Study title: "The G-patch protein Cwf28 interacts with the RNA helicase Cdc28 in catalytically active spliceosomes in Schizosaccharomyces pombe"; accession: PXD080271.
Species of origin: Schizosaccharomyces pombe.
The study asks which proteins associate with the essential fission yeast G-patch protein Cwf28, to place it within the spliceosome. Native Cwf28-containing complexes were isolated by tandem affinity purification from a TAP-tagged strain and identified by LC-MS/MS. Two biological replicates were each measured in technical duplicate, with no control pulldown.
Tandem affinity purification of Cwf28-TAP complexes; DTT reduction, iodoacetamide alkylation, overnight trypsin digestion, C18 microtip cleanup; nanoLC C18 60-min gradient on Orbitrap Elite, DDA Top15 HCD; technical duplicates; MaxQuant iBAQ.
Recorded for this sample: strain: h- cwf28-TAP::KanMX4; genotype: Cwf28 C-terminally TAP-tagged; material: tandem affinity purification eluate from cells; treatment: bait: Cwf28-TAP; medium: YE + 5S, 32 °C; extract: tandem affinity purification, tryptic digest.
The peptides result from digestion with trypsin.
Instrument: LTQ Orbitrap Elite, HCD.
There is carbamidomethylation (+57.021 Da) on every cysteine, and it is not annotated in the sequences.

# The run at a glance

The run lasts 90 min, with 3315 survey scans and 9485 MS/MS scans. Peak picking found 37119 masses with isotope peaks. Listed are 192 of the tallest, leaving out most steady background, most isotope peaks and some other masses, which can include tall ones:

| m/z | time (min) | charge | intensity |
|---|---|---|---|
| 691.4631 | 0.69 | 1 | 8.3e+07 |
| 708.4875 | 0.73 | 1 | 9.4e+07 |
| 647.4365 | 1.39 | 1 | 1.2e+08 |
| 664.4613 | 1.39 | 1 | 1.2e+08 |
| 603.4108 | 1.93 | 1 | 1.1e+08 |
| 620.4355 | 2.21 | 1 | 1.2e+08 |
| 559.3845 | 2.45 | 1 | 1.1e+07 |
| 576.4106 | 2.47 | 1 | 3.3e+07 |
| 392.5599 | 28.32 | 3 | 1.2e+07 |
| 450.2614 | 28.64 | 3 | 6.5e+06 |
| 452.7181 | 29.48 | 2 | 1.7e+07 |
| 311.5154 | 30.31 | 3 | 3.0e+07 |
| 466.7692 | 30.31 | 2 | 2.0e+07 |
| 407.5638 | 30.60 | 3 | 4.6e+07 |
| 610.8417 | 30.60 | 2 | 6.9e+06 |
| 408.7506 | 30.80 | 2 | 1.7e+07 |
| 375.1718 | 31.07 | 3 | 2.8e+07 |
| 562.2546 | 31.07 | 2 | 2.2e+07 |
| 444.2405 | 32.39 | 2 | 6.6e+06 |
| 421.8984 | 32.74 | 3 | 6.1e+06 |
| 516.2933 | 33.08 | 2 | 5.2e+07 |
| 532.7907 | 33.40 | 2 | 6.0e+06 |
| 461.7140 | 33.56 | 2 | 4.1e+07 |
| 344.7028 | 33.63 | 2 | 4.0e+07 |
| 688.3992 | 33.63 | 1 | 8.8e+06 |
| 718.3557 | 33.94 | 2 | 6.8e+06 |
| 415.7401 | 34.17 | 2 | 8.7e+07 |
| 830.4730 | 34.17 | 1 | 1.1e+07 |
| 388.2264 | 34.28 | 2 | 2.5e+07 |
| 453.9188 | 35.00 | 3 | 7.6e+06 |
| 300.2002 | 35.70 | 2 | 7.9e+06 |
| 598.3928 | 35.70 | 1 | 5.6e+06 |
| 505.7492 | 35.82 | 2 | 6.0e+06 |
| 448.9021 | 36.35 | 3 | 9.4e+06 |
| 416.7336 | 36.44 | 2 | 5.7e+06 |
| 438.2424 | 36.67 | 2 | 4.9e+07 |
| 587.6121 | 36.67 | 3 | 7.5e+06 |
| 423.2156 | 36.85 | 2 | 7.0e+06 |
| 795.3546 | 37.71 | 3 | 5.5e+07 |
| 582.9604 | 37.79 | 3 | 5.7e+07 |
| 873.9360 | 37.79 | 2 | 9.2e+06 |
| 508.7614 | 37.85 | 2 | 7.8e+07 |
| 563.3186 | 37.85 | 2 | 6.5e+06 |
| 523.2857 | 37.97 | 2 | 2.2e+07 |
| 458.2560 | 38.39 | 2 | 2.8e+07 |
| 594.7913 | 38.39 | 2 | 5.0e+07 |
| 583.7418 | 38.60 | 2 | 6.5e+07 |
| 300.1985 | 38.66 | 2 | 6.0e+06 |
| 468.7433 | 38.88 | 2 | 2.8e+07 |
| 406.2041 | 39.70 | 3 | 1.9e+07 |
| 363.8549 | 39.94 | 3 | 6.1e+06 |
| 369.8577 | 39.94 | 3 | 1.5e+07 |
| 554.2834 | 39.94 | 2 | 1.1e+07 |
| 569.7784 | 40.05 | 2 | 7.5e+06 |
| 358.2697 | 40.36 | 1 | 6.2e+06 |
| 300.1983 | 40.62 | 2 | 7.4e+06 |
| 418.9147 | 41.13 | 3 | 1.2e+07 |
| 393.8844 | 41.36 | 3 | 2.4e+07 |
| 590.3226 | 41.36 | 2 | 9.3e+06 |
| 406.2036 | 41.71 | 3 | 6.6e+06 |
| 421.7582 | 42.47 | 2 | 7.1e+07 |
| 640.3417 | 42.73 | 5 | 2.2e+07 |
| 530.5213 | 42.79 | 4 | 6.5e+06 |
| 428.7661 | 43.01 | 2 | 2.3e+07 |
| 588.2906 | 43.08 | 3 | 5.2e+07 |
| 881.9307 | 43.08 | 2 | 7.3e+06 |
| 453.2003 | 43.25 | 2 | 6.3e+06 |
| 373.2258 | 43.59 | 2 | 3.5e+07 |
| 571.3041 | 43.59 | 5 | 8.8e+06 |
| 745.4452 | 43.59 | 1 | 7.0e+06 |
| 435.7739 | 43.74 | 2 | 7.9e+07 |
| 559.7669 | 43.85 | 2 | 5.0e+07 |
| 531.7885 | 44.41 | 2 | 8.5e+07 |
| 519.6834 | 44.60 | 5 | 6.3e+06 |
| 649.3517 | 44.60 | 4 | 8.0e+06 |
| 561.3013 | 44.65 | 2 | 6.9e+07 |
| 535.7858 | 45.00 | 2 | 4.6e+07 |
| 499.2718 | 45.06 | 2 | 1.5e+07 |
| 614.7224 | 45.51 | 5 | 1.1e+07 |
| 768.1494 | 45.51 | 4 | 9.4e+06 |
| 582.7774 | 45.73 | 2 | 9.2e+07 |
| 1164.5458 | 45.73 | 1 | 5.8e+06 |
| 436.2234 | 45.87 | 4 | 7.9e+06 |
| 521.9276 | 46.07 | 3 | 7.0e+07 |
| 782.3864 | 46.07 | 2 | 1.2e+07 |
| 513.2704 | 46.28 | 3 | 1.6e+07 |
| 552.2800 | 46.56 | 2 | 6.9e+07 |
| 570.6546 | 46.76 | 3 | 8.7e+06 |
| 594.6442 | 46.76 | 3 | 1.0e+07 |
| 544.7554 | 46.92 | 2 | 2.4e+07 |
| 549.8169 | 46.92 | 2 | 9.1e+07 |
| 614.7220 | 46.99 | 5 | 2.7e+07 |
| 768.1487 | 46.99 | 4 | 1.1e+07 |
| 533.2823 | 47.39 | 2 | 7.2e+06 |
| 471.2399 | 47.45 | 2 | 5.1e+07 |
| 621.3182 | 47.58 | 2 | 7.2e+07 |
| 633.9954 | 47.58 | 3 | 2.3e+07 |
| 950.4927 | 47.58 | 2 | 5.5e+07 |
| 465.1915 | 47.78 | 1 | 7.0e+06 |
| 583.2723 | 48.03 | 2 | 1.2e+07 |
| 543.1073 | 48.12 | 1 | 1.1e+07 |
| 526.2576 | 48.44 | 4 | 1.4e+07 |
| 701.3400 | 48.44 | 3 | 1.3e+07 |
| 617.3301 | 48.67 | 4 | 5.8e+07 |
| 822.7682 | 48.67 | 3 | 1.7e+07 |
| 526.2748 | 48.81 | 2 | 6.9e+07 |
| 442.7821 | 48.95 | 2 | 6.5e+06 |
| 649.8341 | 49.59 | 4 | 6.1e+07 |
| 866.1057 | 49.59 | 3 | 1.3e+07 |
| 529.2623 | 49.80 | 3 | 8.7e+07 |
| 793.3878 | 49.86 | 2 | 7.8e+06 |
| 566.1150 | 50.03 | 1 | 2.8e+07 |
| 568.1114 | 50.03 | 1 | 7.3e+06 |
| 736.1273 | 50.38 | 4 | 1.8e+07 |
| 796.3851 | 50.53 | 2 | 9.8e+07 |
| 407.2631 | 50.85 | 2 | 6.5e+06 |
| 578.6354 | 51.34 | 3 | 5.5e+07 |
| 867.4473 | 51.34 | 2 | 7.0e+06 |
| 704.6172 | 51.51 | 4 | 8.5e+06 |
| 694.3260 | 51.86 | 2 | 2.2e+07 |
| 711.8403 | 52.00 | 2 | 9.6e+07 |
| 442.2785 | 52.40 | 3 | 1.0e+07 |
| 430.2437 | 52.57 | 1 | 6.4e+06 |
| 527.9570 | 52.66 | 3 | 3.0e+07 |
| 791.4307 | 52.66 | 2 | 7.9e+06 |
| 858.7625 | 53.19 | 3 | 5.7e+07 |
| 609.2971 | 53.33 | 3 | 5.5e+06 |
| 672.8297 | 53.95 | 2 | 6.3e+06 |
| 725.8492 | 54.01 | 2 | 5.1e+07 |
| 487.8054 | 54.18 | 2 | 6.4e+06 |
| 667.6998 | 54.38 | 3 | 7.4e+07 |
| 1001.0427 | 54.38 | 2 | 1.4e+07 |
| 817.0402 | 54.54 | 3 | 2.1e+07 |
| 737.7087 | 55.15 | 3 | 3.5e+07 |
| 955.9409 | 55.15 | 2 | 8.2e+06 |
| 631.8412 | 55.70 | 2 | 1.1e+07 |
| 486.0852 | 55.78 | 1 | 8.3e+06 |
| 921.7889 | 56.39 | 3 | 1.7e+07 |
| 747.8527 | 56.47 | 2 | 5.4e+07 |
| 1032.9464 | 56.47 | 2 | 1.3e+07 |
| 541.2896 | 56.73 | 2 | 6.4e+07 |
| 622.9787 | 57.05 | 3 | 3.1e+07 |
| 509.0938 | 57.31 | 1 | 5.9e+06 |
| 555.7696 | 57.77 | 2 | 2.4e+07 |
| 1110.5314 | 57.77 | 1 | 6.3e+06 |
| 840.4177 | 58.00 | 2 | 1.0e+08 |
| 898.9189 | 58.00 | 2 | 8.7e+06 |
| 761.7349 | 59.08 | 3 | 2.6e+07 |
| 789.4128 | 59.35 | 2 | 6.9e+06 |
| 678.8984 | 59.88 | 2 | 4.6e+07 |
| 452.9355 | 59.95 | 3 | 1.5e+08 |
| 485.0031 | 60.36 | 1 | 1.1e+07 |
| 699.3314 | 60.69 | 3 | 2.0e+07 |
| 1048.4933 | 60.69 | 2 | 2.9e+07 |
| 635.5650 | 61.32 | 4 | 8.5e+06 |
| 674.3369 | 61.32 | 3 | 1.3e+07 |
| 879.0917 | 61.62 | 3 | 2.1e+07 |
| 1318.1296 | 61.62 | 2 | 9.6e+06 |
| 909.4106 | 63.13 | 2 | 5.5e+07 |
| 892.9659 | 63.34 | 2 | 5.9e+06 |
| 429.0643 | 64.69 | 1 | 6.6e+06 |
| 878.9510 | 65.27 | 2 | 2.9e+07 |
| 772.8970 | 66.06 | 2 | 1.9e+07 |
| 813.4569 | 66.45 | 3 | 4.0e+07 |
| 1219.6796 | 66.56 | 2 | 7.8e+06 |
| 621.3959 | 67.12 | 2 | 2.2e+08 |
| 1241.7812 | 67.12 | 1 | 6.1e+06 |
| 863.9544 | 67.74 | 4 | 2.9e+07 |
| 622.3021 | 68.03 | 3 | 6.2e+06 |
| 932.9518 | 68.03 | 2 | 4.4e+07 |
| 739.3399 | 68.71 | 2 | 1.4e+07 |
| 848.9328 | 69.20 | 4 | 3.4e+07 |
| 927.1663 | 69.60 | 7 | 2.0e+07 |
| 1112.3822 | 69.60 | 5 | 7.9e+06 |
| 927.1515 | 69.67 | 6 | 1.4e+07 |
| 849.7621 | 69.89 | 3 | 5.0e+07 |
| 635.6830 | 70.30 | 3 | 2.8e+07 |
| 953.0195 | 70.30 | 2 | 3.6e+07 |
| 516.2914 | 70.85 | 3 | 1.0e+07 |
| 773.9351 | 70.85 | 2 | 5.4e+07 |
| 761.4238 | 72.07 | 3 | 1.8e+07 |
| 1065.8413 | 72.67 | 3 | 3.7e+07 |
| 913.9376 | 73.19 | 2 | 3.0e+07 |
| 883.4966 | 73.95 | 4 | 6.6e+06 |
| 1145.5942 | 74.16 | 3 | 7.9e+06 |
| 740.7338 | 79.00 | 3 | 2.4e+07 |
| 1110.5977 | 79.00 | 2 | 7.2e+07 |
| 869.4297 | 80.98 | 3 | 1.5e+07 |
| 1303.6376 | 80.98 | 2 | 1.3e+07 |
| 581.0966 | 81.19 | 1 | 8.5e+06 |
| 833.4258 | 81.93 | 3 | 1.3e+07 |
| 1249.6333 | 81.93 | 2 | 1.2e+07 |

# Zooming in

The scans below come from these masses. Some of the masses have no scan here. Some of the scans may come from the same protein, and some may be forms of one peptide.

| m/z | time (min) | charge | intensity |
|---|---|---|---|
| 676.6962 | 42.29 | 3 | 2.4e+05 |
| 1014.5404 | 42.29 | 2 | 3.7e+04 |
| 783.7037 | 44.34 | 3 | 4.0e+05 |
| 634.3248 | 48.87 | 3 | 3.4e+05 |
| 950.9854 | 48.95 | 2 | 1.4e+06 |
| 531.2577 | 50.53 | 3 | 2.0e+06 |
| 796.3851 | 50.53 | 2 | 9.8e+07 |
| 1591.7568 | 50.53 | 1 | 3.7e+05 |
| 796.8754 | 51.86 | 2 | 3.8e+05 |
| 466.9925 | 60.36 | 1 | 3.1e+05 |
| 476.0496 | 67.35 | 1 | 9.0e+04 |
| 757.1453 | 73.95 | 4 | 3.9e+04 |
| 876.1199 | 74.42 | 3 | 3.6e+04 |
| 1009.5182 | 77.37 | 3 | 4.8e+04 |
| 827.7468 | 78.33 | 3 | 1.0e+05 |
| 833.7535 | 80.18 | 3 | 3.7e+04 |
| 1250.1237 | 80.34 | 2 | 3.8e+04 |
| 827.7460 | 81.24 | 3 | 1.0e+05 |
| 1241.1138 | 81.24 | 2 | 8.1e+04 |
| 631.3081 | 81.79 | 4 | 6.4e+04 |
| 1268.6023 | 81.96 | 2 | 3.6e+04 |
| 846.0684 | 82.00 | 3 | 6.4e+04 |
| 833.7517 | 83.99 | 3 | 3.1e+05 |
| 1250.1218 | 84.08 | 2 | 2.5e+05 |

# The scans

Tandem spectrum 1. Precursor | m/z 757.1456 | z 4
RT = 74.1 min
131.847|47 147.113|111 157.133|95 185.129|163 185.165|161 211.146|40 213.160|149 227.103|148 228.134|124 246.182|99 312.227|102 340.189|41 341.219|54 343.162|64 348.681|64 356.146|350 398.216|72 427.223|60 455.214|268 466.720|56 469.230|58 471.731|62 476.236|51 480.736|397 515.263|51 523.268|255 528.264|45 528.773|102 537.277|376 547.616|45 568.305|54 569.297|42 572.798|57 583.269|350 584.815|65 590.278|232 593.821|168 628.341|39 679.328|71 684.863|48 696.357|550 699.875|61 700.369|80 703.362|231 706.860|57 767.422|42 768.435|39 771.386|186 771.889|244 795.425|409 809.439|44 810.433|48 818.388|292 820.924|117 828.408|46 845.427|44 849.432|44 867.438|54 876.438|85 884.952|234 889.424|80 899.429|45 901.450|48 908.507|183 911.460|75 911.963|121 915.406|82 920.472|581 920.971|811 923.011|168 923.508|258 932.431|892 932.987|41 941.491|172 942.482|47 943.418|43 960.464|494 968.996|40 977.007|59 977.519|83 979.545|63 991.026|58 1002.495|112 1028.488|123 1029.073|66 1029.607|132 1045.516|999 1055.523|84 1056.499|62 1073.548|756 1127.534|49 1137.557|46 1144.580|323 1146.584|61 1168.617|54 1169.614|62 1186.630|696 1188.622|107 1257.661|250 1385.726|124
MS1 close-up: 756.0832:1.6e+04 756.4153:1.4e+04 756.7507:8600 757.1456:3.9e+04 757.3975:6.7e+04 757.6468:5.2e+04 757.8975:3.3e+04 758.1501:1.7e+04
First choice: IATNKESTDILPEEVQLVLNDLNDDVK, 0.99
Peaks accounted for: y9 at 1045.516; y8 at 932.431; y16 2+ iso1 at 920.971; b10 at 1073.548; b11 at 1186.630; y16 2+ at 920.472; int(PEEVQL) at 696.357; b9 at 960.464; b9 2+ at 480.736; b10 2+ at 537.277; int(PEEVQ) at 583.269; int(PEE) at 356.146; y10 at 1144.580; y7 at 818.388; int(PEEV) at 455.214; y9 2+ at 523.268; y11 at 1257.661; b14 2+ iso1 at 771.889; b16 2+ at 884.952; y5 at 590.278; y6 at 703.362; b14 2+ at 771.386; b17 2+ at 941.491; b11 2+ at 593.821; b2 at 185.129; int(LV-CO) at 185.165; int(LV) at 213.160; int(PE) at 227.103; int(VQ) at 228.134; y12 at 1385.726; y9-NH3 at 1028.488; y16-NH3 2+ at 911.963; b15 2+ at 820.924; y1 at 147.113; y2 at 246.182; a2 at 157.133; b16-NH3 2+ at 876.438; y8-NH3 at 915.406; y16-H2O 2+ at 911.460; b11-H2O 2+ at 584.815; int(LND) at 343.162; b11-NH3 at 1169.614; b9-H2O 2+ at 471.731; y17 2+ at 977.007; int(LPEE) at 469.230; b18 2+ at 991.026; b13 2+ at 706.860; y10 2+ at 572.798; y8 2+ at 466.720; b11-H2O at 1168.617; int(VQL) at 341.219; y4 at 476.236; b8-NH3 at 828.408; b8 at 845.427; int(LPE) at 340.189; b17-NH3 2+ at 932.987; int(LP) at 211.146

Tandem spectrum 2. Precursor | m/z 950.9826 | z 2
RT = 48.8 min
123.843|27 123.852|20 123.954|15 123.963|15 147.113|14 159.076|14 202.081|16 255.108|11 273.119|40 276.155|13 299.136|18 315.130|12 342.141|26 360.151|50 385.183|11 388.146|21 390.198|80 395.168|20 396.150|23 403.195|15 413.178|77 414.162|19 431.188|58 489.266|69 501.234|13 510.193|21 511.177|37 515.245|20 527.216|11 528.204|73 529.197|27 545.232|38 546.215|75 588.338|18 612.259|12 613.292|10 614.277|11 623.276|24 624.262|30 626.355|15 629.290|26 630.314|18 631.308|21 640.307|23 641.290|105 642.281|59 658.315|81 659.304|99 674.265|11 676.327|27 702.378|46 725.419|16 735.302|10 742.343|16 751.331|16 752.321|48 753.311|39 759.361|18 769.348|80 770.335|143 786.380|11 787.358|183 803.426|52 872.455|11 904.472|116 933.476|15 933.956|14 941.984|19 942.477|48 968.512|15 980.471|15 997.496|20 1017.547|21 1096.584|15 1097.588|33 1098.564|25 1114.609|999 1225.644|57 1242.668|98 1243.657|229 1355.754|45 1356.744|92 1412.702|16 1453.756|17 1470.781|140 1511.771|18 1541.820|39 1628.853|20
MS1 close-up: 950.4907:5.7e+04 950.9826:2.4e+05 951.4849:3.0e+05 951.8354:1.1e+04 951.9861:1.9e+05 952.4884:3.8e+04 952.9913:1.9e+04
First choice: SANSANLQ[+0.9840]PITTNVVNEK, 0.95
Peaks accounted for: y10 at 1114.609; y11 at 1243.657; b8 at 787.358; b8-NH3 at 770.335; y13 at 1470.781; y8 at 904.472; b7-NH3 at 641.290; y12 at 1356.744; b7 at 658.315; b8-H2O at 769.348; y3 at 390.198; b5-H2O at 413.178; b6-NH3 at 528.204; y4 at 489.266; b5 at 431.188; y11-H2O at 1225.644; y7 at 803.426; b4 at 360.151; precursor-NH3 2+ at 942.477; y6 at 702.378; b3 at 273.119; y14 at 1541.820; b6 at 545.232; y10-NH3 at 1097.588; b4-H2O at 342.141; b7-H2O at 640.307; b10 at 997.496; y15 at 1628.853; precursor-H2O 2+ at 941.984; b5-NH3 at 414.162; b15 at 1511.771; y5 at 588.338; a8 at 759.361; y13-NH3 at 1453.756; b14 at 1412.702; int(NS) at 202.081; int(PITTNV) at 626.355; a5 at 403.195; b10-NH3 at 980.471; y1 at 147.113; b2 at 159.076; y2 at 276.155; b3-H2O at 255.108; b6-H2O at 527.216

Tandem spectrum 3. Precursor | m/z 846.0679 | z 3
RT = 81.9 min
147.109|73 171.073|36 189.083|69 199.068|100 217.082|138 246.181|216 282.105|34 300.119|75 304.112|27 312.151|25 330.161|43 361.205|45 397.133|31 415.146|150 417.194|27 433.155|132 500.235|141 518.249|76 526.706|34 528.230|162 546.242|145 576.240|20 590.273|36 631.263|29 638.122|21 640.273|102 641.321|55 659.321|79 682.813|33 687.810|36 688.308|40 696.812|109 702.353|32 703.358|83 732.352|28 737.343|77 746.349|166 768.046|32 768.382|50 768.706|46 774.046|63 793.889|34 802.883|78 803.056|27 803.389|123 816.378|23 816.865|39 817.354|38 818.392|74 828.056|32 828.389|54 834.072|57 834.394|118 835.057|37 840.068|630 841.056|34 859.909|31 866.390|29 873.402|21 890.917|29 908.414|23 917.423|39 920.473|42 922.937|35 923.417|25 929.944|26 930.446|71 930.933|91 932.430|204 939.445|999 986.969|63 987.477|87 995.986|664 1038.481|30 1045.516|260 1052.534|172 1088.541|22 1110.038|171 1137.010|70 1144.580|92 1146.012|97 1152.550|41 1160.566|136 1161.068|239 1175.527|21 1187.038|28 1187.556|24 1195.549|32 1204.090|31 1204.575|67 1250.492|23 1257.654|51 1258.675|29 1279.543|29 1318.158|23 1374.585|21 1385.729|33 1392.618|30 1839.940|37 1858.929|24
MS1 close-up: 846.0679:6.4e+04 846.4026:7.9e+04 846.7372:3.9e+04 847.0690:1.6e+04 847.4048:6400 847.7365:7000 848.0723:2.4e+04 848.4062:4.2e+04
Against scan 1, the neutral mass is about 489.37 Da lighter. Recurring here: scan 1's y5, y6, y7, y8, y9, y10, y11 and y12.
First choice: ESTDILPEEVQLVLNDLNDDVK, carrying a calcium ion in place of two protons (+37.947 Da) at an undetermined site, 0.90
Peaks accounted for: y16 2+ at 939.445; y17 2+ at 995.986; precursor-H2O 3+ at 840.068; y9 at 1045.516; y20 2+ iso1 at 1161.068; y2 at 246.181; y8 at 932.430; y18 2+ at 1052.534; y19 2+ at 1110.038; b5-H2O at 528.230; b4-H2O at 415.146; b5 at 546.242; b2 at 217.082; y20 2+ at 1160.566; b4 at 433.155; b2-H2O at 199.068; y10 at 1144.580; y16-NH3 2+ at 930.933; y17-NH3 2+ at 987.477; y6 at 703.358; b6 at 659.321; a5 at 518.249; b3-H2O at 300.119; y7 at 818.392; y16-H2O 2+ at 930.446; a2 at 189.083; y20 3+ at 774.046; y17-H2O 2+ at 986.969; b6-H2O at 641.321; y11 at 1257.654; y3 at 361.205; y5 at 590.273; y12 at 1385.729; y21-NH3 2+ at 1195.549; y21 2+ at 1204.090; b12 at 1392.618; b11 at 1279.543; y15 2+ at 890.917; y21 3+ at 803.056; int(STDI) at 417.194; int(STD) at 304.112

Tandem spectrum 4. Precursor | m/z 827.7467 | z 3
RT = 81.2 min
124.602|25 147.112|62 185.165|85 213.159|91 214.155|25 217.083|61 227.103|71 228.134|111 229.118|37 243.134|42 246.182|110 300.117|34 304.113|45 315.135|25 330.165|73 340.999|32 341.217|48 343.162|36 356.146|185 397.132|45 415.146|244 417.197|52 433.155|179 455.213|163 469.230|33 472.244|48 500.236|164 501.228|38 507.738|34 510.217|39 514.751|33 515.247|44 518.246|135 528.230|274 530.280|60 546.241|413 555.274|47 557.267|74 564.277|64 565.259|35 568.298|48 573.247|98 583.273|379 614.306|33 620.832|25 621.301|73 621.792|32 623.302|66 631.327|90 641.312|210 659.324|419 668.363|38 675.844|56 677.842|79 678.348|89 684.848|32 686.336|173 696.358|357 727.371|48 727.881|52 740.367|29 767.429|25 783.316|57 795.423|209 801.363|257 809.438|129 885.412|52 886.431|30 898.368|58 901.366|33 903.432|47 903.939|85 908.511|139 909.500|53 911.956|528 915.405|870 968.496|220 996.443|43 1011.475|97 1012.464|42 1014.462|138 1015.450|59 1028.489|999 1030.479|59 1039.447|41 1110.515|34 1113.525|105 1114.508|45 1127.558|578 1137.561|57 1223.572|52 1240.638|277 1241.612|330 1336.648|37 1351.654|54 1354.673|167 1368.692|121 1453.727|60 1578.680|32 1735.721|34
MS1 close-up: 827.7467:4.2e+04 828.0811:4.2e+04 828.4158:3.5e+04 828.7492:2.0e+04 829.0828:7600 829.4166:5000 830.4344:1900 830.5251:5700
Relative to scan 3, this peptide measures about 54.96 Da lighter. The peaks in common include scan 3's b2, b4, b5, b6 and y2. Moved by the same mass, divided by the ion's charge: that scan's y16 2+ to 911.956, y17 2+ to 968.496.
First choice: ESTDILPEEVQLVLNDLN[-17.0265]DDVK, 0.70 / other, 0.30
Peaks accounted for: y9 at 1028.489; y8 at 915.405; y10 at 1127.558; y16 2+ at 911.956; b6 at 659.324; b5 at 546.241; int(PEEVQ) at 583.273; int(PEEVQL) at 696.358; y11 at 1240.638; b5-H2O at 528.230; y7 at 801.363; b4-H2O at 415.146; y17 2+ at 968.496; b6-H2O at 641.312; int(PEE) at 356.146; b4 at 433.155; y6 at 686.336; b12 at 1354.673; int(PEEV) at 455.213; b9 at 1014.462; a5 at 518.246; y12 at 1368.692; int(VQ) at 228.134; y2 at 246.182; b10 at 1113.525; y5 at 573.247; y9-NH3 at 1011.475; int(LV) at 213.159; a6 at 631.327; y16-NH3 2+ iso1 at 903.939; int(LV-CO) at 185.165; int(TDI) at 330.165; int(PE) at 227.103; y10 2+ at 564.277; y1 at 147.112; b2 at 217.083; b13 at 1453.727; y8-NH3 at 898.368; y12-H2O 2+ at 675.844; y12-NH3 at 1351.654; int(STDI) at 417.197; b8 at 885.412; b11-H2O at 1223.572; int(VQL) at 341.217; y10-H2O 2+ at 555.274; y16-NH3 2+ at 903.432; int(STD) at 304.113; b9-H2O at 996.443; b12-H2O at 1336.648; int(DI) at 229.118; int(LND) at 343.162; b3-H2O at 300.117; y10-NH3 at 1110.515; int(LPEE) at 469.230; y9 2+ at 514.751; y12 2+ at 684.848; y11 2+ at 620.832

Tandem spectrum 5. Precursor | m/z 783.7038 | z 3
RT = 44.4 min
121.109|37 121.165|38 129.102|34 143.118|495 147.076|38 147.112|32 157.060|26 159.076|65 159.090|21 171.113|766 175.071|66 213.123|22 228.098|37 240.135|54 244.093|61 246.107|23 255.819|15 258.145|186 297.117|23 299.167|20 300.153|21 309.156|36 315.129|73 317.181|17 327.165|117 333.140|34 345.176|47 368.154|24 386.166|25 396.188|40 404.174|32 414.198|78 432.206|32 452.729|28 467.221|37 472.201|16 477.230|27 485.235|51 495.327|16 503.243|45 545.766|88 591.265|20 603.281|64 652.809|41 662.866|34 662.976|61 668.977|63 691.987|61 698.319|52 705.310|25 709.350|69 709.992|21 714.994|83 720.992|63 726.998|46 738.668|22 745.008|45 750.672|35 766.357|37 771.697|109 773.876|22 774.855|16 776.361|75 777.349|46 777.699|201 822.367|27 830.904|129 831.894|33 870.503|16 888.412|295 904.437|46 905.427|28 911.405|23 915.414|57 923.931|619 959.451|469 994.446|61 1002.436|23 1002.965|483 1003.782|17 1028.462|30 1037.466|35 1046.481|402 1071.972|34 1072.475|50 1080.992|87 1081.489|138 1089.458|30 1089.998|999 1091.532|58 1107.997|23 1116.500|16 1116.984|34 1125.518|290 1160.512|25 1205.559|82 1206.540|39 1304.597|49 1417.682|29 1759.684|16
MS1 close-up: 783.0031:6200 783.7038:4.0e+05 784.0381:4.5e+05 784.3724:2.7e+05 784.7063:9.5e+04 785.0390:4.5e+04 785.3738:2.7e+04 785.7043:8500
First choice: VASSSAADNEIVDWKANNSNEK, 0.99
Peaks accounted for: y20 2+ at 1089.998; b2 at 171.113; y16 2+ at 923.931; a2 at 143.118; y18 2+ at 1002.965; y17 2+ at 959.451; y19 2+ at 1046.481; y15 2+ at 888.412; y21 2+ at 1125.518; precursor-H2O 3+ at 777.699; b3 at 258.145; y20-NH3 2+ at 1081.489; y14 2+ at 830.904; b4-H2O at 327.165; y9 2+ at 545.766; y20-H2O 2+ at 1080.992; y10 at 1205.559; b5-H2O at 414.198; y7 at 776.361; y12 2+ at 709.350; int(SS) at 175.071; int(AS) at 159.076; y10 2+ at 603.281; int(NE) at 244.093; y18-NH3 2+ at 994.446; y16-NH3 2+ at 915.414; b3-H2O at 240.135; b6-H2O at 485.235; b4 at 345.176; y8 at 904.437; y20 3+ at 726.998; b6 at 503.243; y11 2+ at 652.809; int(SS-CO) at 147.076; int(ASS-H2O) at 228.098; b20 2+ at 1037.466; int(ASSS) at 333.140; y21-NH3 2+ at 1116.984; y1-H2O at 129.102; b5 at 432.206; y1 at 147.112; b11-NH3 at 1028.462; y12 at 1417.682; y8 2+ at 452.729; y4 at 477.230; int(SS-H2O) at 157.060; y6 at 705.310; int(ASS) at 246.107; y13 2+ at 773.876; imm. W at 159.090; y5 at 591.265; a4 at 317.181; y21-H2O 2+ at 1116.500; int(DNEI) at 472.201

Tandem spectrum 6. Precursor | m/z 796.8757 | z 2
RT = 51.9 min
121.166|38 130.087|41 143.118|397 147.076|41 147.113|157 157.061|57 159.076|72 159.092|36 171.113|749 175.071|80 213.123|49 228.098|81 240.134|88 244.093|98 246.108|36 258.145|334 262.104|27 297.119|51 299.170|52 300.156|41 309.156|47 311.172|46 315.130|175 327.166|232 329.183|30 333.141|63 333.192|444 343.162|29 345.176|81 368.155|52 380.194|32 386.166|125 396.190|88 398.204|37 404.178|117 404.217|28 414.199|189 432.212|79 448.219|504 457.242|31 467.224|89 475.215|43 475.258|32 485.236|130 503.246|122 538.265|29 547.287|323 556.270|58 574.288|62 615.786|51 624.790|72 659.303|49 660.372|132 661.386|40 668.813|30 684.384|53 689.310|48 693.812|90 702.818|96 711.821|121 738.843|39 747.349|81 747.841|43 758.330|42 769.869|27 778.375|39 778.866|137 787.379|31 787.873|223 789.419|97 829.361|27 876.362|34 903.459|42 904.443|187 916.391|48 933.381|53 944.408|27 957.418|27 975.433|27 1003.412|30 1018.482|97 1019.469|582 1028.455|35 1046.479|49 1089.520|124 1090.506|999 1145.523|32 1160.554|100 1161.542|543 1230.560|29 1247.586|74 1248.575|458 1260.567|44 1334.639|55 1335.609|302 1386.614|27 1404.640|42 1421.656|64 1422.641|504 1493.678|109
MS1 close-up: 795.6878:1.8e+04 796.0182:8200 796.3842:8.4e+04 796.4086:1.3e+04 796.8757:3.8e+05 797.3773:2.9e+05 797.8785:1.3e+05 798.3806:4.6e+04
Against scan 5, this peptide measures about 756.35 Da lighter. Recurring here: scan 5's b2, b3, b4, b5, b6 and y1. Moved by the same mass, divided by the ion's charge: that scan's y18 2+ to 624.790 (y11 2+ here), y20 2+ to 711.821 (y13 2+ here), y21 2+ to 747.349 (y14 2+ here).
First choice: VASSSAADN[+0.9840]EIVDWK, 0.99
Peaks accounted for: y9 at 1090.506; b2 at 171.113; y8 at 1019.469; y10 at 1161.542; y3 at 448.219; y13 at 1422.641; y11 at 1248.575; y2 at 333.192; a2 at 143.118; b3 at 258.145; y4 at 547.287; y12 at 1335.609; b4-H2O at 327.166; precursor-H2O 2+ at 787.873; b5-H2O at 414.199; y7 at 904.443; y1 at 147.113; y5 at 660.372; b6-H2O at 485.236; b6 at 503.246; y13 2+ at 711.821; y14 at 1493.678; int(SSS-H2O) at 244.093; y6 at 789.419; y13-H2O 2+ at 702.818; b3-H2O at 240.134; b4 at 345.176; int(ASS-H2O) at 228.098; y14 2+ at 747.349; int(SS) at 175.071; b5 at 432.212; int(AS) at 159.076; y11 2+ at 624.790; int(ASSS) at 333.141; b7 at 574.288; b7-H2O at 556.270; int(SS-H2O) at 157.061; b10 at 933.381; y11-H2O 2+ at 615.786; y12-H2O 2+ at 659.303; b8 at 689.310; b13 at 1260.567; y13-H2O at 1404.640; y1-NH3 at 130.087; int(SS-CO) at 147.076; int(ASS) at 246.108; imm. W at 159.092; b11-H2O at 1028.455; b12 at 1145.523; y11-H2O at 1230.560; a5 at 404.217; int(SSS) at 262.104

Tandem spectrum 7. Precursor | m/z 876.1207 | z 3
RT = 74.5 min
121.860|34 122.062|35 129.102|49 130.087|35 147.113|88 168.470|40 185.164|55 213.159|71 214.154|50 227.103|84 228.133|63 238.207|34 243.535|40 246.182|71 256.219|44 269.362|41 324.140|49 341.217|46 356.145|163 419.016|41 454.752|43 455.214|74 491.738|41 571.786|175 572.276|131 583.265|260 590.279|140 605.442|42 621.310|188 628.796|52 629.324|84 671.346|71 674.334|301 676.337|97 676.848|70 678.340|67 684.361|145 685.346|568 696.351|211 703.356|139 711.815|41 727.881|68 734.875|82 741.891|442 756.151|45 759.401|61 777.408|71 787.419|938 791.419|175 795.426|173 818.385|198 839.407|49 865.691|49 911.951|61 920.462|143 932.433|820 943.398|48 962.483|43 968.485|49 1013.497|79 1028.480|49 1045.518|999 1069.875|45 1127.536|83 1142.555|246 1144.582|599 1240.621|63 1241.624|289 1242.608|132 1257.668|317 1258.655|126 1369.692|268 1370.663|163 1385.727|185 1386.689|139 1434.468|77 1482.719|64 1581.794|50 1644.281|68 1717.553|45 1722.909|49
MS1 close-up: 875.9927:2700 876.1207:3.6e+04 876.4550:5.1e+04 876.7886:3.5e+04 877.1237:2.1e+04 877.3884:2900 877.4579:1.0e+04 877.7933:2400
Against scan 1, the neutral mass is about 399.21 Da lighter. Recurring here: scan 1's y6, y7, y8, y9, y10, y11, y12 and y16 2+. Moved by the same mass, divided by the ion's charge: that scan's b10 to 674.334 (b6 here), b11 to 787.419 (b7 here), b14 2+ to 571.786 (b10 2+ here), b15 2+ to 621.310 (b11 2+ here), b16 2+ to 685.346 (b12 2+ here).
First choice: KESTDILPEEVQLVLNDLNDDVK, 0.99
Peaks accounted for: y9 at 1045.518; b7 at 787.419; y8 at 932.433; y10 at 1144.582; b12 2+ at 685.346; b13 2+ at 741.891; y11 at 1257.668; b6 at 674.334; b11 at 1241.624; b12 at 1369.692; b10 at 1142.555; int(PEEVQL) at 696.351; y7 at 818.385; b11 2+ at 621.310; y12 at 1385.727; b14 2+ at 791.419; b10 2+ at 571.786; int(PEE) at 356.145; y12-H2O 2+ at 684.361; y16 2+ at 920.462; y5 at 590.279; y6 at 703.356; y5-H2O at 572.276; b12-H2O 2+ at 676.337; y1 at 147.113; int(PE) at 227.103; y10-NH3 at 1127.536; b9 at 1013.497; int(PEEV) at 455.214; int(LV) at 213.159; y2 at 246.182; int(VQ) at 228.133; b22 2+ at 1240.621; y16-NH3 2+ at 911.951; int(LV-CO) at 185.164; y1-H2O at 129.102; y17-NH3 2+ at 968.485; y9-NH3 at 1028.480; int(VQL) at 341.217; b17 2+ at 962.483; y1-NH3 at 130.087

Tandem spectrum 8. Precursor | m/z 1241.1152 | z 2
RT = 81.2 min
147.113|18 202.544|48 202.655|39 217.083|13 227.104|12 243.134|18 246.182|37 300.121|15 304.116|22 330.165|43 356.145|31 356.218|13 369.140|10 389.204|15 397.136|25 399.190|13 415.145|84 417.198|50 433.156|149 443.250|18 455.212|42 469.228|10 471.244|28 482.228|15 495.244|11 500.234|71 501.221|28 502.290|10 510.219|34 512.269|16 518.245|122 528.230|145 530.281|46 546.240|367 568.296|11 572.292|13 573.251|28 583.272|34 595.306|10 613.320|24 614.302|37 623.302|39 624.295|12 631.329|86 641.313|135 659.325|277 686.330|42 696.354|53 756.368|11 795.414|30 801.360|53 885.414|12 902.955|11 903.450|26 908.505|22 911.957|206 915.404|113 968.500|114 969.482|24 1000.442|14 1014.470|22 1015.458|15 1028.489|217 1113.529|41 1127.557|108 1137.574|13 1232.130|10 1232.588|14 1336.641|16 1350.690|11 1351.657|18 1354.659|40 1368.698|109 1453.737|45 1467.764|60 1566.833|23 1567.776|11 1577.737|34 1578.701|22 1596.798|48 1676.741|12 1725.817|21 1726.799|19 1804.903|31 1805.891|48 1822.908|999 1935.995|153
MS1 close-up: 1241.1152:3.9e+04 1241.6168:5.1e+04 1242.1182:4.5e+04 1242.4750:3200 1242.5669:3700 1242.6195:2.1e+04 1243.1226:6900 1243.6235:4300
Compared with scan 3, the neutral mass is about 54.97 Da lighter. The peaks in common include that scan's b2, b4, b5, b6 and y2. Shifted by that mass, divided by the ion's charge: scan 3's y16 2+ to 911.957, y17 2+ to 968.500.
First choice: ESTDILPEEVQLVLNDLN[-17.0265]DDVK, 0.70 / other, 0.30
Peaks accounted for: y16 at 1822.908; b5 at 546.240; b6 at 659.325; y9 at 1028.489; y16 2+ at 911.957; y17 at 1935.995; b4 at 433.156; b5-H2O at 528.230; b6-H2O at 641.313; a5 at 518.245; y17 2+ at 968.500; y8 at 915.404; y12 at 1368.698; y10 at 1127.557; a6 at 631.329; b4-H2O at 415.145; y13 at 1467.764; int(PEEVQL) at 696.354; y7 at 801.360; int(STDI) at 417.198; y14 at 1596.798; y16-NH3 at 1805.891; b13 at 1453.737; int(TDI) at 330.165; y6 at 686.330; int(PEEV) at 455.212; b10 at 1113.529; b12 at 1354.659; y2 at 246.182; int(PEEVQ) at 583.272; y16-H2O at 1804.903; int(PEE) at 356.145; y5 at 573.251; y16-NH3 2+ at 903.450; b14 at 1566.833; b9 at 1014.470; int(STD) at 304.116; y1 at 147.113; int(TDIL) at 443.250; y12-NH3 at 1351.657; b3-H2O at 300.121; precursor-NH3 2+ at 1232.588; b2 at 217.083; b8 at 885.414; int(PE) at 227.104; y16-H2O 2+ at 902.955; b7 at 756.368; y12-H2O at 1350.690; int(LPEE) at 469.228

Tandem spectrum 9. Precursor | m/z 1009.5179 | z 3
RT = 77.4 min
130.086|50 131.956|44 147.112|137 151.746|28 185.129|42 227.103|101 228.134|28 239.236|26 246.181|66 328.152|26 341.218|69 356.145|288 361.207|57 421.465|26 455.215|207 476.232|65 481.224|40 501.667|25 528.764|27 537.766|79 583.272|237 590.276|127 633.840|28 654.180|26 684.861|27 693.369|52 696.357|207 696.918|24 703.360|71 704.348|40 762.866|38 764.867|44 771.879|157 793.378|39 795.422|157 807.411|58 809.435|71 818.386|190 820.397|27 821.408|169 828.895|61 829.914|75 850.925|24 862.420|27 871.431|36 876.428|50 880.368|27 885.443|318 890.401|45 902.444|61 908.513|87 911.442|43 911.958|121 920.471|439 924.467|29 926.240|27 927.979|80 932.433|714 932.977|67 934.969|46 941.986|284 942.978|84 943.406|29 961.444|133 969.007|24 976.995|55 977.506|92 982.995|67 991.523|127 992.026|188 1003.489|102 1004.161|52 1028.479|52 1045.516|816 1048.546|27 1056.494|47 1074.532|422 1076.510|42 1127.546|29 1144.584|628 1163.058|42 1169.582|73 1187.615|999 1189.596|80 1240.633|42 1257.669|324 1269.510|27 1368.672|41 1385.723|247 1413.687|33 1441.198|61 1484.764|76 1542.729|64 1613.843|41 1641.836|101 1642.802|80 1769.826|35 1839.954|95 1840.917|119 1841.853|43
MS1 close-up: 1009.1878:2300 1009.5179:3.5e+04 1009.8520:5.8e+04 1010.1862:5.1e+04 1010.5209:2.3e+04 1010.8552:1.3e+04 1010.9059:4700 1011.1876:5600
Against scan 1, the neutral mass is about 0.98 Da heavier. The peaks in common include that scan's y6, y7, y8, y9, y10, y11, y12 and y16 2+. Moved by the same mass, divided by the ion's charge: scan 1's b9 to 961.444, b9 2+ to 481.224, b10 to 1074.532, b10 2+ to 537.766, b11 to 1187.615.
First choice: IATN[+0.9840]KESTDILPEEVQLVLNDLNDDVK, 0.90
Peaks accounted for: b11 at 1187.615; y9 at 1045.516; y8 at 932.433; y10 at 1144.584; y16 2+ at 920.471; b10 at 1074.532; y11 at 1257.669; b16 2+ at 885.443; int(PEE) at 356.145; b17 2+ at 941.986; y12 at 1385.723; int(PEEVQ) at 583.272; int(PEEV) at 455.215; int(PEEVQL) at 696.357; y7 at 818.386; b18 2+ iso1 at 992.026; b15 2+ at 821.408; b14 2+ at 771.879; y1 at 147.112; b9 at 961.444; y5 at 590.276; b18 2+ at 991.523; y16-NH3 2+ at 911.958; b15 at 1641.836; int(PE) at 227.103; y16 at 1839.954; b10 2+ at 537.766; y6 at 703.360; int(VQL) at 341.218; b17-H2O 2+ at 932.977; b18-NH3 2+ at 982.995; y2 at 246.181; y4 at 476.232; b14 at 1542.729; y14 2+ at 807.411; y3 at 361.207; y12 2+ at 693.369; y9-NH3 at 1028.479; b16-H2O 2+ at 876.428; y1-NH3 at 130.086; b2 at 185.129; y11-NH3 at 1240.633; y14 at 1613.843; b9 2+ at 481.224; b14-H2O 2+ at 762.866; y10-NH3 at 1127.546; int(VQ) at 228.134; b12-H2O 2+ at 633.840; y12-NH3 2+ at 684.861; b10-H2O 2+ at 528.764

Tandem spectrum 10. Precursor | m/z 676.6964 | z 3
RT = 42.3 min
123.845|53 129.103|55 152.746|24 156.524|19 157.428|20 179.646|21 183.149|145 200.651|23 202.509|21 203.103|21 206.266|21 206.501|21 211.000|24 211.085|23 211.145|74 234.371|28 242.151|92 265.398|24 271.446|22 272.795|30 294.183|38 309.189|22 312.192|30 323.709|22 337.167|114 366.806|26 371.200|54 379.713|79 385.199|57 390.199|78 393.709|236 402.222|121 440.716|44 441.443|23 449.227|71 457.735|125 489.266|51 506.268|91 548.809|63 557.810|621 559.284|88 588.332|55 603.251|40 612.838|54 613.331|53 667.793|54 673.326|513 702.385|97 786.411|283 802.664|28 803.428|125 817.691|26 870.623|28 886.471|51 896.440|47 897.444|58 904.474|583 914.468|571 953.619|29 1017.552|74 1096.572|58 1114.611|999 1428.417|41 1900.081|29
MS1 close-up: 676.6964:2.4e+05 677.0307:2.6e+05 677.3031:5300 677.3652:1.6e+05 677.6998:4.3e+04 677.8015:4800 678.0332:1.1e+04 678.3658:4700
Against scan 2, this peptide measures about 127.12 Da heavier. Shared peaks include that scan's y3, y4, y5, y6, y7, y8 and y10. Moved by the same mass: scan 2's b8 to 914.468 (b9 here).
First choice: KSANSANLQPITTNVVNEK, 0.99
Peaks accounted for: y10 at 1114.611; y10 2+ at 557.810; y8 at 904.474; b9 at 914.468; b7 at 673.326; b8 at 786.411; b8 2+ at 393.709; int(PI-CO) at 183.149; y7 at 803.428; b9 2+ at 457.735; b7 2+ at 337.167; y6 at 702.385; int(LQ) at 242.151; b10 2+ at 506.268; b6 at 559.284; y3 at 390.199; y9 at 1017.552; int(PI) at 211.145; b9-NH3 2+ at 449.227; y10-H2O 2+ at 548.809; b9-NH3 at 897.444; b8-NH3 2+ at 385.199; y1-H2O at 129.103; y5 at 588.332; y11-H2O 2+ at 612.838; b12 2+ at 613.331; y4 at 489.266; y8-H2O at 886.471; int(PIT-H2O) at 294.183; int(PIT) at 312.192; int(TT) at 203.103

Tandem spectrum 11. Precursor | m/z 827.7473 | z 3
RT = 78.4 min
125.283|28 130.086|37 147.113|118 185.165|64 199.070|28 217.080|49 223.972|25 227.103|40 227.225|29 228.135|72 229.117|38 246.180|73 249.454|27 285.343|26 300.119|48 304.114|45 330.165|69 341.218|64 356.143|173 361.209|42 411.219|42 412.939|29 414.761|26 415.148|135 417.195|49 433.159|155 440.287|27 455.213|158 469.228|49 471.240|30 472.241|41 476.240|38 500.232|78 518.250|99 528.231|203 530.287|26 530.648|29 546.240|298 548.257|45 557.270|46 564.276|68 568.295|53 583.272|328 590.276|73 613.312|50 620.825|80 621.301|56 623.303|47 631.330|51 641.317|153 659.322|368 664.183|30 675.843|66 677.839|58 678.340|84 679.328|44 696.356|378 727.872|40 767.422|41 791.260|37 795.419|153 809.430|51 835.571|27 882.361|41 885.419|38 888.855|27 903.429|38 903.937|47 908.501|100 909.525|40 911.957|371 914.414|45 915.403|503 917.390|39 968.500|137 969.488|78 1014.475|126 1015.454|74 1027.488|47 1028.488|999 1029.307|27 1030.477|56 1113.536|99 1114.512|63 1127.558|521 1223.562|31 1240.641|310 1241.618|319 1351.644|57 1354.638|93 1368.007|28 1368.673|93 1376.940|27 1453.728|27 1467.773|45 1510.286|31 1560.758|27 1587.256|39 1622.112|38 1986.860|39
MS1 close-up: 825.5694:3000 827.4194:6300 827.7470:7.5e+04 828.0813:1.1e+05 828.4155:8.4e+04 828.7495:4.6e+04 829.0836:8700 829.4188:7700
Compared with scan 3, this peptide measures about 54.96 Da lighter. Shared peaks include scan 3's b2, b4, b5, b6, y2, y3 and y5. Moved by the same mass, divided by the ion's charge: scan 3's y16 2+ to 911.957, y17 2+ to 968.500.
First choice: ESTDILPEEVQLVLN[-17.0265]DLNDDVK, 0.70 / other, 0.30
Peaks accounted for: y9 at 1028.488; y10 at 1127.558; y8 at 915.403; int(PEEVQL) at 696.356; y16 2+ at 911.957; b6 at 659.322; int(PEEVQ) at 583.272; y11 at 1240.641; b5 at 546.240; b5-H2O at 528.231; int(PEE) at 356.143; int(PEEV) at 455.213; b4 at 433.159; b6-H2O at 641.317; y17 2+ at 968.500; b4-H2O at 415.148; b9 at 1014.475; y1 at 147.113; b10 at 1113.536; y11 2+ at 620.825; y5 at 590.276; y2 at 246.180; int(VQ) at 228.135; int(TDI) at 330.165; y10 2+ at 564.276; y12-H2O 2+ at 675.843; int(VQL) at 341.218; a6 at 631.330; int(LPEE) at 469.228; int(STDI) at 417.195; b2 at 217.080; b3-H2O at 300.119; int(STD) at 304.114; y13 at 1467.773; y3 at 361.209; int(PE) at 227.103; int(DI) at 229.117; y4 at 476.240; b8 at 885.419; y1-NH3 at 130.086; b11-H2O at 1223.562; b2-H2O at 199.070; b13 at 1453.728; int(VQLV) at 440.287

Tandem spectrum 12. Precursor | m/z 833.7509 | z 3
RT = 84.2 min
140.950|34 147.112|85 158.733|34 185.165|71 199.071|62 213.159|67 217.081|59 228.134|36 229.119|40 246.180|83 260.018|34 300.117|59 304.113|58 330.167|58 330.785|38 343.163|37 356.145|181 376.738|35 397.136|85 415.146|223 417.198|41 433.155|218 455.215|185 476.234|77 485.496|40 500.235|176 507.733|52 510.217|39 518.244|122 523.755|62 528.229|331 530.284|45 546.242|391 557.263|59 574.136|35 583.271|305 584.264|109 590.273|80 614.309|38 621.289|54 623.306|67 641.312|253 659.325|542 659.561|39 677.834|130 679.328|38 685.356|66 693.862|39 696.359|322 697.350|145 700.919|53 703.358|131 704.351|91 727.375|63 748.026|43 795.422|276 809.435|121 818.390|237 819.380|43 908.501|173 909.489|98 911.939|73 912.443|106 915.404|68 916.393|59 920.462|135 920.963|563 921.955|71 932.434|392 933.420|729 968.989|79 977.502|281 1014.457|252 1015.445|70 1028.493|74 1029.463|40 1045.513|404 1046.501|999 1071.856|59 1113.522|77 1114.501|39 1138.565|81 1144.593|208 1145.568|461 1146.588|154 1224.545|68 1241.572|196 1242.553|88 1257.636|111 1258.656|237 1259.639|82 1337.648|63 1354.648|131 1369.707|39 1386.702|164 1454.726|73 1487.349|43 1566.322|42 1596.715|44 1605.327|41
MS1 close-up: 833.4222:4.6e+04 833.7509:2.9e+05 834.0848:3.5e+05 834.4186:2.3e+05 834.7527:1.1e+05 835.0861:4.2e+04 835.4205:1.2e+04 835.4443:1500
Against scan 9, the neutral mass is about 527.30 Da lighter. Shared peaks include that scan's y1, y2, y4, y5, y6 and y7.
First choice: ESTDILPEEVQLVLN[+0.9840]DLNDDVK, 0.95
Peaks accounted for: y9 at 1046.501; y8 at 933.420; y16 2+ at 920.963; b6 at 659.325; y10 at 1145.568; b5 at 546.242; b5-H2O at 528.229; int(PEEVQL) at 696.359; int(PEEVQ) at 583.271; y17 2+ at 977.502; b6-H2O at 641.312; b9 at 1014.457; y11 at 1258.656; y7 at 818.390; b4-H2O at 415.146; b4 at 433.155; b11 at 1241.572; int(PEEV) at 455.215; int(PEE) at 356.145; y12 at 1386.702; y6 at 703.358; b12 at 1354.648; a5 at 518.244; y16-NH3 2+ at 912.443; y1 at 147.112; y2 at 246.180; y5 at 590.273; y17-NH3 2+ at 968.989; y4 at 476.234; b10 at 1113.522; y9-H2O at 1028.493; y16-H2O 2+ at 911.939; int(LV-CO) at 185.165; y8-H2O at 915.404; b11-NH3 at 1224.545; int(LV) at 213.159; y6-H2O at 685.356; b12-NH3 at 1337.648; b2-H2O at 199.071; y9 2+ at 523.755; y8-NH3 at 916.393; b2 at 217.081; b3-H2O at 300.117; int(TDI) at 330.167; int(STD) at 304.113; int(STDI) at 417.198; y9-NH3 at 1029.463; int(DI) at 229.119; y12 2+ at 693.862; y12-NH3 at 1369.707; int(DLN) at 343.163; int(VQ) at 228.134

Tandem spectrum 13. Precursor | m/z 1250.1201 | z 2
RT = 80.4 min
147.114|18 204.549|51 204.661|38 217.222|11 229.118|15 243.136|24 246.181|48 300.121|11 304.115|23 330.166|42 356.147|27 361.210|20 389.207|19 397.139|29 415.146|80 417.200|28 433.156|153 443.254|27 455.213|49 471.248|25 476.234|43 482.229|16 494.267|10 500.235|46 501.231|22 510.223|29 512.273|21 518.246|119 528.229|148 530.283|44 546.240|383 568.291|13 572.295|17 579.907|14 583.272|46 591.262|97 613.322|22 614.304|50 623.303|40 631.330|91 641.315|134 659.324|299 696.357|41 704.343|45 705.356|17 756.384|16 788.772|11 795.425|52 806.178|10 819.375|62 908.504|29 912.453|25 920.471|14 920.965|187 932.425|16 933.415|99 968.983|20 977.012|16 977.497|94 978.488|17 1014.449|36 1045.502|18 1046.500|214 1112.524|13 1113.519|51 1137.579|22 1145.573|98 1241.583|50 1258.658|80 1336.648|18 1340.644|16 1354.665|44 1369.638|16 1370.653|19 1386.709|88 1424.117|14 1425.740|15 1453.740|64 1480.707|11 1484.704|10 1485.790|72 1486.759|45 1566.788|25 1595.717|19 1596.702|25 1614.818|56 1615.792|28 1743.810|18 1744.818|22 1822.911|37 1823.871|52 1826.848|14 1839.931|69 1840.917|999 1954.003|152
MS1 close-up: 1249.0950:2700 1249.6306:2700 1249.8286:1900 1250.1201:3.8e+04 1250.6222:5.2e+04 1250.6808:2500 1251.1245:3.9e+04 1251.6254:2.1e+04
Same neutral mass as scan 12, in a different charge state, but 4 min earlier. A modification may sit on another residue here, which would move the fragments between the two sites. The peaks in common include scan 12's y4, y8, y9, y10, y11, y12, y16 2+ and y17 2+.
First choice: ESTDILPEEVQLVLNDLN[+0.9840]DDVK, 0.99
Peaks accounted for: y16 at 1840.917; b5 at 546.240; b6 at 659.324; y9 at 1046.500; y16 2+ at 920.965; b4 at 433.156; y17 at 1954.003; b5-H2O at 528.229; b6-H2O at 641.315; a5 at 518.246; y8 at 933.415; y10 at 1145.573; y5 at 591.262; y17 2+ at 977.497; a6 at 631.330; y12 at 1386.709; y11 at 1258.658; b4-H2O at 415.146; y13 at 1485.790; b13 at 1453.740; y7 at 819.375; y14 at 1614.818; y16-NH3 at 1823.871; b10 at 1113.519; b11 at 1241.583; int(PEEV) at 455.213; y2 at 246.181; int(PEEVQ) at 583.272; y6 at 704.343; b12 at 1354.665; y4 at 476.234; int(TDI) at 330.166; int(PEEVQL) at 696.357; y16-H2O at 1822.911; b9 at 1014.449; int(STDI) at 417.200; int(PEE) at 356.147; y16-NH3 2+ at 912.453; int(STD) at 304.115; y3 at 361.210; y17-NH3 2+ at 968.983; y1 at 147.114; b12-H2O at 1336.648; b7 at 756.384; int(DI) at 229.118; a13 at 1425.740; b3-H2O at 300.121

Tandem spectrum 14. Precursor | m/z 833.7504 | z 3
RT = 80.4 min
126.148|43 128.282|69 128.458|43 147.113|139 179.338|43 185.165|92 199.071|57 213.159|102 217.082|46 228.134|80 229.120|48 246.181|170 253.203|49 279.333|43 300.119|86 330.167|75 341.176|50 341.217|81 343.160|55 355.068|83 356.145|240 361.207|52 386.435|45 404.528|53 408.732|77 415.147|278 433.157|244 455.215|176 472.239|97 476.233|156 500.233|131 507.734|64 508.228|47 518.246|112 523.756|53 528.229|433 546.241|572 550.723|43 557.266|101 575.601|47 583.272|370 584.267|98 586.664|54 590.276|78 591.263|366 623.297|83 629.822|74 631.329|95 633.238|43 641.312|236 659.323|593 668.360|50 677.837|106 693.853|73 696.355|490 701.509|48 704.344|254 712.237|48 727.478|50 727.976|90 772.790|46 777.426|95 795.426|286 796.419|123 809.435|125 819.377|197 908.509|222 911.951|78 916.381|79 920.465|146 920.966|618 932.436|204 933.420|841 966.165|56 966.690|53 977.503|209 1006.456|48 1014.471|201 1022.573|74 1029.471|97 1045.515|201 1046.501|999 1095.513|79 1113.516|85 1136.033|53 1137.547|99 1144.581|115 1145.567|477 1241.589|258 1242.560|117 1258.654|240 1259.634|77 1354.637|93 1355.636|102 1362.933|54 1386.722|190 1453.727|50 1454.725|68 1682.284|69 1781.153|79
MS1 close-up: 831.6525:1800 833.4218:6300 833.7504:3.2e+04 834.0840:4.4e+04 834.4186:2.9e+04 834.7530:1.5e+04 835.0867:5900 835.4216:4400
The same precursor as scan 12, but 4 min earlier. A modification may sit on another residue here, which would move the fragments between the two sites. The peaks in common include scan 12's y9, y9 2+, y10, y11, y12, y12 2+, y16 2+ and y17 2+.
First choice: ESTDILPEEVQLVLNDLN[+0.9840]DDVK, 0.99
Peaks accounted for: y9 at 1046.501; y8 at 933.420; y16 2+ at 920.966; b6 at 659.323; b5 at 546.241; int(PEEVQL) at 696.355; y10 at 1145.567; b5-H2O at 528.229; int(PEEVQ) at 583.272; y5 at 591.263; b4-H2O at 415.147; b11 at 1241.589; y6 at 704.344; b4 at 433.157; int(PEE) at 356.145; y11 at 1258.654; b6-H2O at 641.312; y17 2+ at 977.503; b9 at 1014.471; y7 at 819.377; y12 at 1386.722; int(PEEV) at 455.215; y2 at 246.181; y4 at 476.233; y1 at 147.113; a5 at 518.246; int(LV) at 213.159; y9-NH3 at 1029.471; a6 at 631.329; int(LV-CO) at 185.165; b3-H2O at 300.119; b10 at 1113.516; int(VQL) at 341.217; int(VQ) at 228.134; y8-NH3 at 916.381; b10-H2O at 1095.513; y16-H2O 2+ at 911.951; int(TDI) at 330.167; y11 2+ at 629.822; y12 2+ at 693.853; b13 iso1 at 1454.725; b2-H2O at 199.071; int(LND) at 343.160; y9 2+ at 523.756; y3 at 361.207; b13 at 1453.727; int(DI) at 229.120; b2 at 217.082

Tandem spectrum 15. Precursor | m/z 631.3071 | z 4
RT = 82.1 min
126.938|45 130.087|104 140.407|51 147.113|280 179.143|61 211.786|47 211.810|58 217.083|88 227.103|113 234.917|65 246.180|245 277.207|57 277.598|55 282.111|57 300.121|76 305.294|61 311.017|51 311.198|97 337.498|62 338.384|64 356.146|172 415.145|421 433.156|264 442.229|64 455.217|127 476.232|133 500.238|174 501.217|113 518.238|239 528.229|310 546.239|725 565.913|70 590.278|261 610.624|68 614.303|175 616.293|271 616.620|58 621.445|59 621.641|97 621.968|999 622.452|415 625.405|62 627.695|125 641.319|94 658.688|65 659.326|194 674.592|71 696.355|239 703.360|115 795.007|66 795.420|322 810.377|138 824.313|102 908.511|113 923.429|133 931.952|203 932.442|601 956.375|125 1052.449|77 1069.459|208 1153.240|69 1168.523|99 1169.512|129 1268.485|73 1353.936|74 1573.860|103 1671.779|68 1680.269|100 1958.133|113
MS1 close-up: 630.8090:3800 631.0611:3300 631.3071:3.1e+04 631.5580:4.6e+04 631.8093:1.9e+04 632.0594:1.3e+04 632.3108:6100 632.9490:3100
Compared with scan 3, the neutral mass is about 13.98 Da lighter. Shared peaks include that scan's b2, b4, b5, b6, y2, y5 and y6. Shifted by that mass, divided by the ion's charge: scan 3's y16 2+ to 932.442.
First choice: ESTDILPEEVQLVLNDLNDDVK + an aluminium ion in place of three protons (+23.958 Da) (site open), 0.90
Peaks accounted for: b5 at 546.239; y16 2+ at 932.442; b4-H2O at 415.145; b5-H2O at 528.229; y1 at 147.113; b4 at 433.156; y5 at 590.278; y2 at 246.180; y12-H2O 2+ at 696.355; y9 at 1069.459; b6 at 659.326; int(PEE) at 356.146; y4 at 476.232; y16-H2O 2+ at 923.429; y8 at 956.375; y6 at 703.360; int(PE) at 227.103; y1-NH3 at 130.087; y10 at 1168.523; y11 2+ at 641.319; b2 at 217.083; y9-NH3 at 1052.449; b3-H2O at 300.121

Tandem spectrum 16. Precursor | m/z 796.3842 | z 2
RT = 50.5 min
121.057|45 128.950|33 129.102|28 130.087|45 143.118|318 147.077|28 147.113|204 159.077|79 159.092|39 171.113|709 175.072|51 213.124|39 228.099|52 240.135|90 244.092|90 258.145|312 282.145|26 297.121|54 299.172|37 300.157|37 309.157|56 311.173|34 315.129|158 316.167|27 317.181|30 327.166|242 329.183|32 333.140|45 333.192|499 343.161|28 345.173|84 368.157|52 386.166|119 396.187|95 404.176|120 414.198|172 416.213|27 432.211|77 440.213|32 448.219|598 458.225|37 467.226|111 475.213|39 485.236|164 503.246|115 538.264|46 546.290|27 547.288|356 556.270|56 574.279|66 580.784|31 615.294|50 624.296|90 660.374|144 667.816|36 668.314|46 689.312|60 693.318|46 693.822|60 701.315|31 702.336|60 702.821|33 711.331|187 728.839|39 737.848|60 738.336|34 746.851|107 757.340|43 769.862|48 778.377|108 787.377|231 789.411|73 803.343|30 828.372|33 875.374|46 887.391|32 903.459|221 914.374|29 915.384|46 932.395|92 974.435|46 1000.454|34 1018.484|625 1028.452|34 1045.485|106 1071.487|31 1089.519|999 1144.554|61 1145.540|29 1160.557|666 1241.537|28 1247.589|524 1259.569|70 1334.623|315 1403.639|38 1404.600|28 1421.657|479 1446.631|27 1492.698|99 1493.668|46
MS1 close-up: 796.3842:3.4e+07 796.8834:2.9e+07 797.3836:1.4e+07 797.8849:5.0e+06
Relative to scan 6, the neutral mass is about 0.98 Da lighter. Shared peaks include that scan's b7, b8, y1, y2, y3, y4, y5 and y6. Shifted by that mass: that scan's b10 to 932.395, b12 to 1144.554, b13 to 1259.569, y7 to 903.459, y8 to 1018.484.
First choice: VASSSAADNEIVDWK, 0.99
Peaks accounted for: y9 at 1089.519; b2 at 171.113; y10 at 1160.557; y8 at 1018.484; y3 at 448.219; y11 at 1247.589; y2 at 333.192; y13 at 1421.657; y4 at 547.288; a2 at 143.118; y12 at 1334.623; b3 at 258.145; b4-H2O at 327.166; precursor-H2O 2+ at 787.377; y7 at 903.459; y1 at 147.113; y13 2+ at 711.331; b5-H2O at 414.198; b6-H2O at 485.236; y5 at 660.374; b6 at 503.246; y14 2+ at 746.851; b11 at 1045.485; y14 at 1492.698; b10 at 932.395; int(NE) at 244.092; b3-H2O at 240.135; y11 2+ at 624.296; b4 at 345.173; int(AS) at 159.077; b5 at 432.211; y6 at 789.411; b13 at 1259.569; b7 at 574.279; b12 at 1144.554; b8 at 689.312; y14-H2O 2+ at 737.848; b7-H2O at 556.270; int(SS) at 175.072; y11-H2O 2+ at 615.294; y12 2+ iso1 at 668.314; int(ASSS) at 333.140; y1-NH3 at 130.087; imm. W at 159.092; y13-H2O at 1403.639; y12 2+ at 667.816; b11-NH3 at 1028.452; y14-NH3 2+ at 738.336; y13-NH3 2+ at 702.821; y10 2+ at 580.784; b9 at 803.343; a4 at 317.181; b10-H2O at 914.374; y1-H2O at 129.102; int(SS-CO) at 147.077; a7 at 546.290; y2-NH3 at 316.167

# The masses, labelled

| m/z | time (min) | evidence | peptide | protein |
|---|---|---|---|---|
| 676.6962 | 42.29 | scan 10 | KSANSANLQPITTNVVNEK | cwf28 |
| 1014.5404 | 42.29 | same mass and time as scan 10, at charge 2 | KSANSANLQPITTNVVNEK | cwf28 |
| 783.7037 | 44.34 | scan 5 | VASSSAADNEIVDWKANNSNEK | cwf28 |
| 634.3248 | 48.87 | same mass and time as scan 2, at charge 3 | SANSANLQ[+0.9840]PITTNVVNEK | cwf28 |
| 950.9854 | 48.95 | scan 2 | SANSANLQ[+0.9840]PITTNVVNEK | cwf28 |
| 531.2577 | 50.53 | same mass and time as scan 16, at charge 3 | VASSSAADNEIVDWK | cwf28 |
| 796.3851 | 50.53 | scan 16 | VASSSAADNEIVDWK | cwf28 |
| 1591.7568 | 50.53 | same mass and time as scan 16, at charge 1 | VASSSAADNEIVDWK | cwf28 |
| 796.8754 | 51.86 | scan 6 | VASSSAADN[+0.9840]EIVDWK | cwf28 |
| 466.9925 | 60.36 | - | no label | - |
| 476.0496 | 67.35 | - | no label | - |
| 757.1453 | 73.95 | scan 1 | IATNKESTDILPEEVQLVLNDLNDDVK | cwf28 |
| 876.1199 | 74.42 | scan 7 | KESTDILPEEVQLVLNDLNDDVK | cwf28 |
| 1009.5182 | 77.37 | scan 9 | IATN[+0.9840]KESTDILPEEVQLVLNDLNDDVK | cwf28 |
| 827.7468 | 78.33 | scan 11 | ESTDILPEEVQLVLN[-17.0265]DLNDDVK (uncertain) | cwf28, if the peptide is right |
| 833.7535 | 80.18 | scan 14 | ESTDILPEEVQLVLNDLN[+0.9840]DDVK | cwf28 |
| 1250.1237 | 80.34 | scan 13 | ESTDILPEEVQLVLNDLN[+0.9840]DDVK | cwf28 |
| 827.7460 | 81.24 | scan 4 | ESTDILPEEVQLVLNDLN[-17.0265]DDVK (uncertain) | cwf28, if the peptide is right |
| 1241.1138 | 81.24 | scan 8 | ESTDILPEEVQLVLNDLN[-17.0265]DDVK (uncertain) | cwf28, if the peptide is right |
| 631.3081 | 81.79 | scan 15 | ESTDILPEEVQLVLNDLNDDVK + an aluminium ion in place of three protons (+23.958 Da) (site open) | cwf28 |
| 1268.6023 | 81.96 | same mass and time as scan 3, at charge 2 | ESTDILPEEVQLVLNDLNDDVK with a calcium ion in place of two protons (+37.947 Da) (unlocalised) | cwf28 |
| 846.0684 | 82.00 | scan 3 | ESTDILPEEVQLVLNDLNDDVK + a calcium ion in place of two protons (+37.947 Da) (site open) | cwf28 |
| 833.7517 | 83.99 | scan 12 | ESTDILPEEVQLVLN[+0.9840]DLNDDVK | cwf28 |
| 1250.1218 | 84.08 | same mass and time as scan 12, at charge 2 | ESTDILPEEVQLVLN[+0.9840]DLNDDVK | cwf28 |

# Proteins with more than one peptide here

- Scans 1, 2, 3, 5, 6, 7, 9, 10, 12, 13, 14, 15 and 16: 7 peptides of Pre-mRNA-splicing factor cwf28 (cwf28, O43031). These scans cover residues 99-120 and 125-169 of its 381 residues. Scans 4, 8 and 11 may belong here too.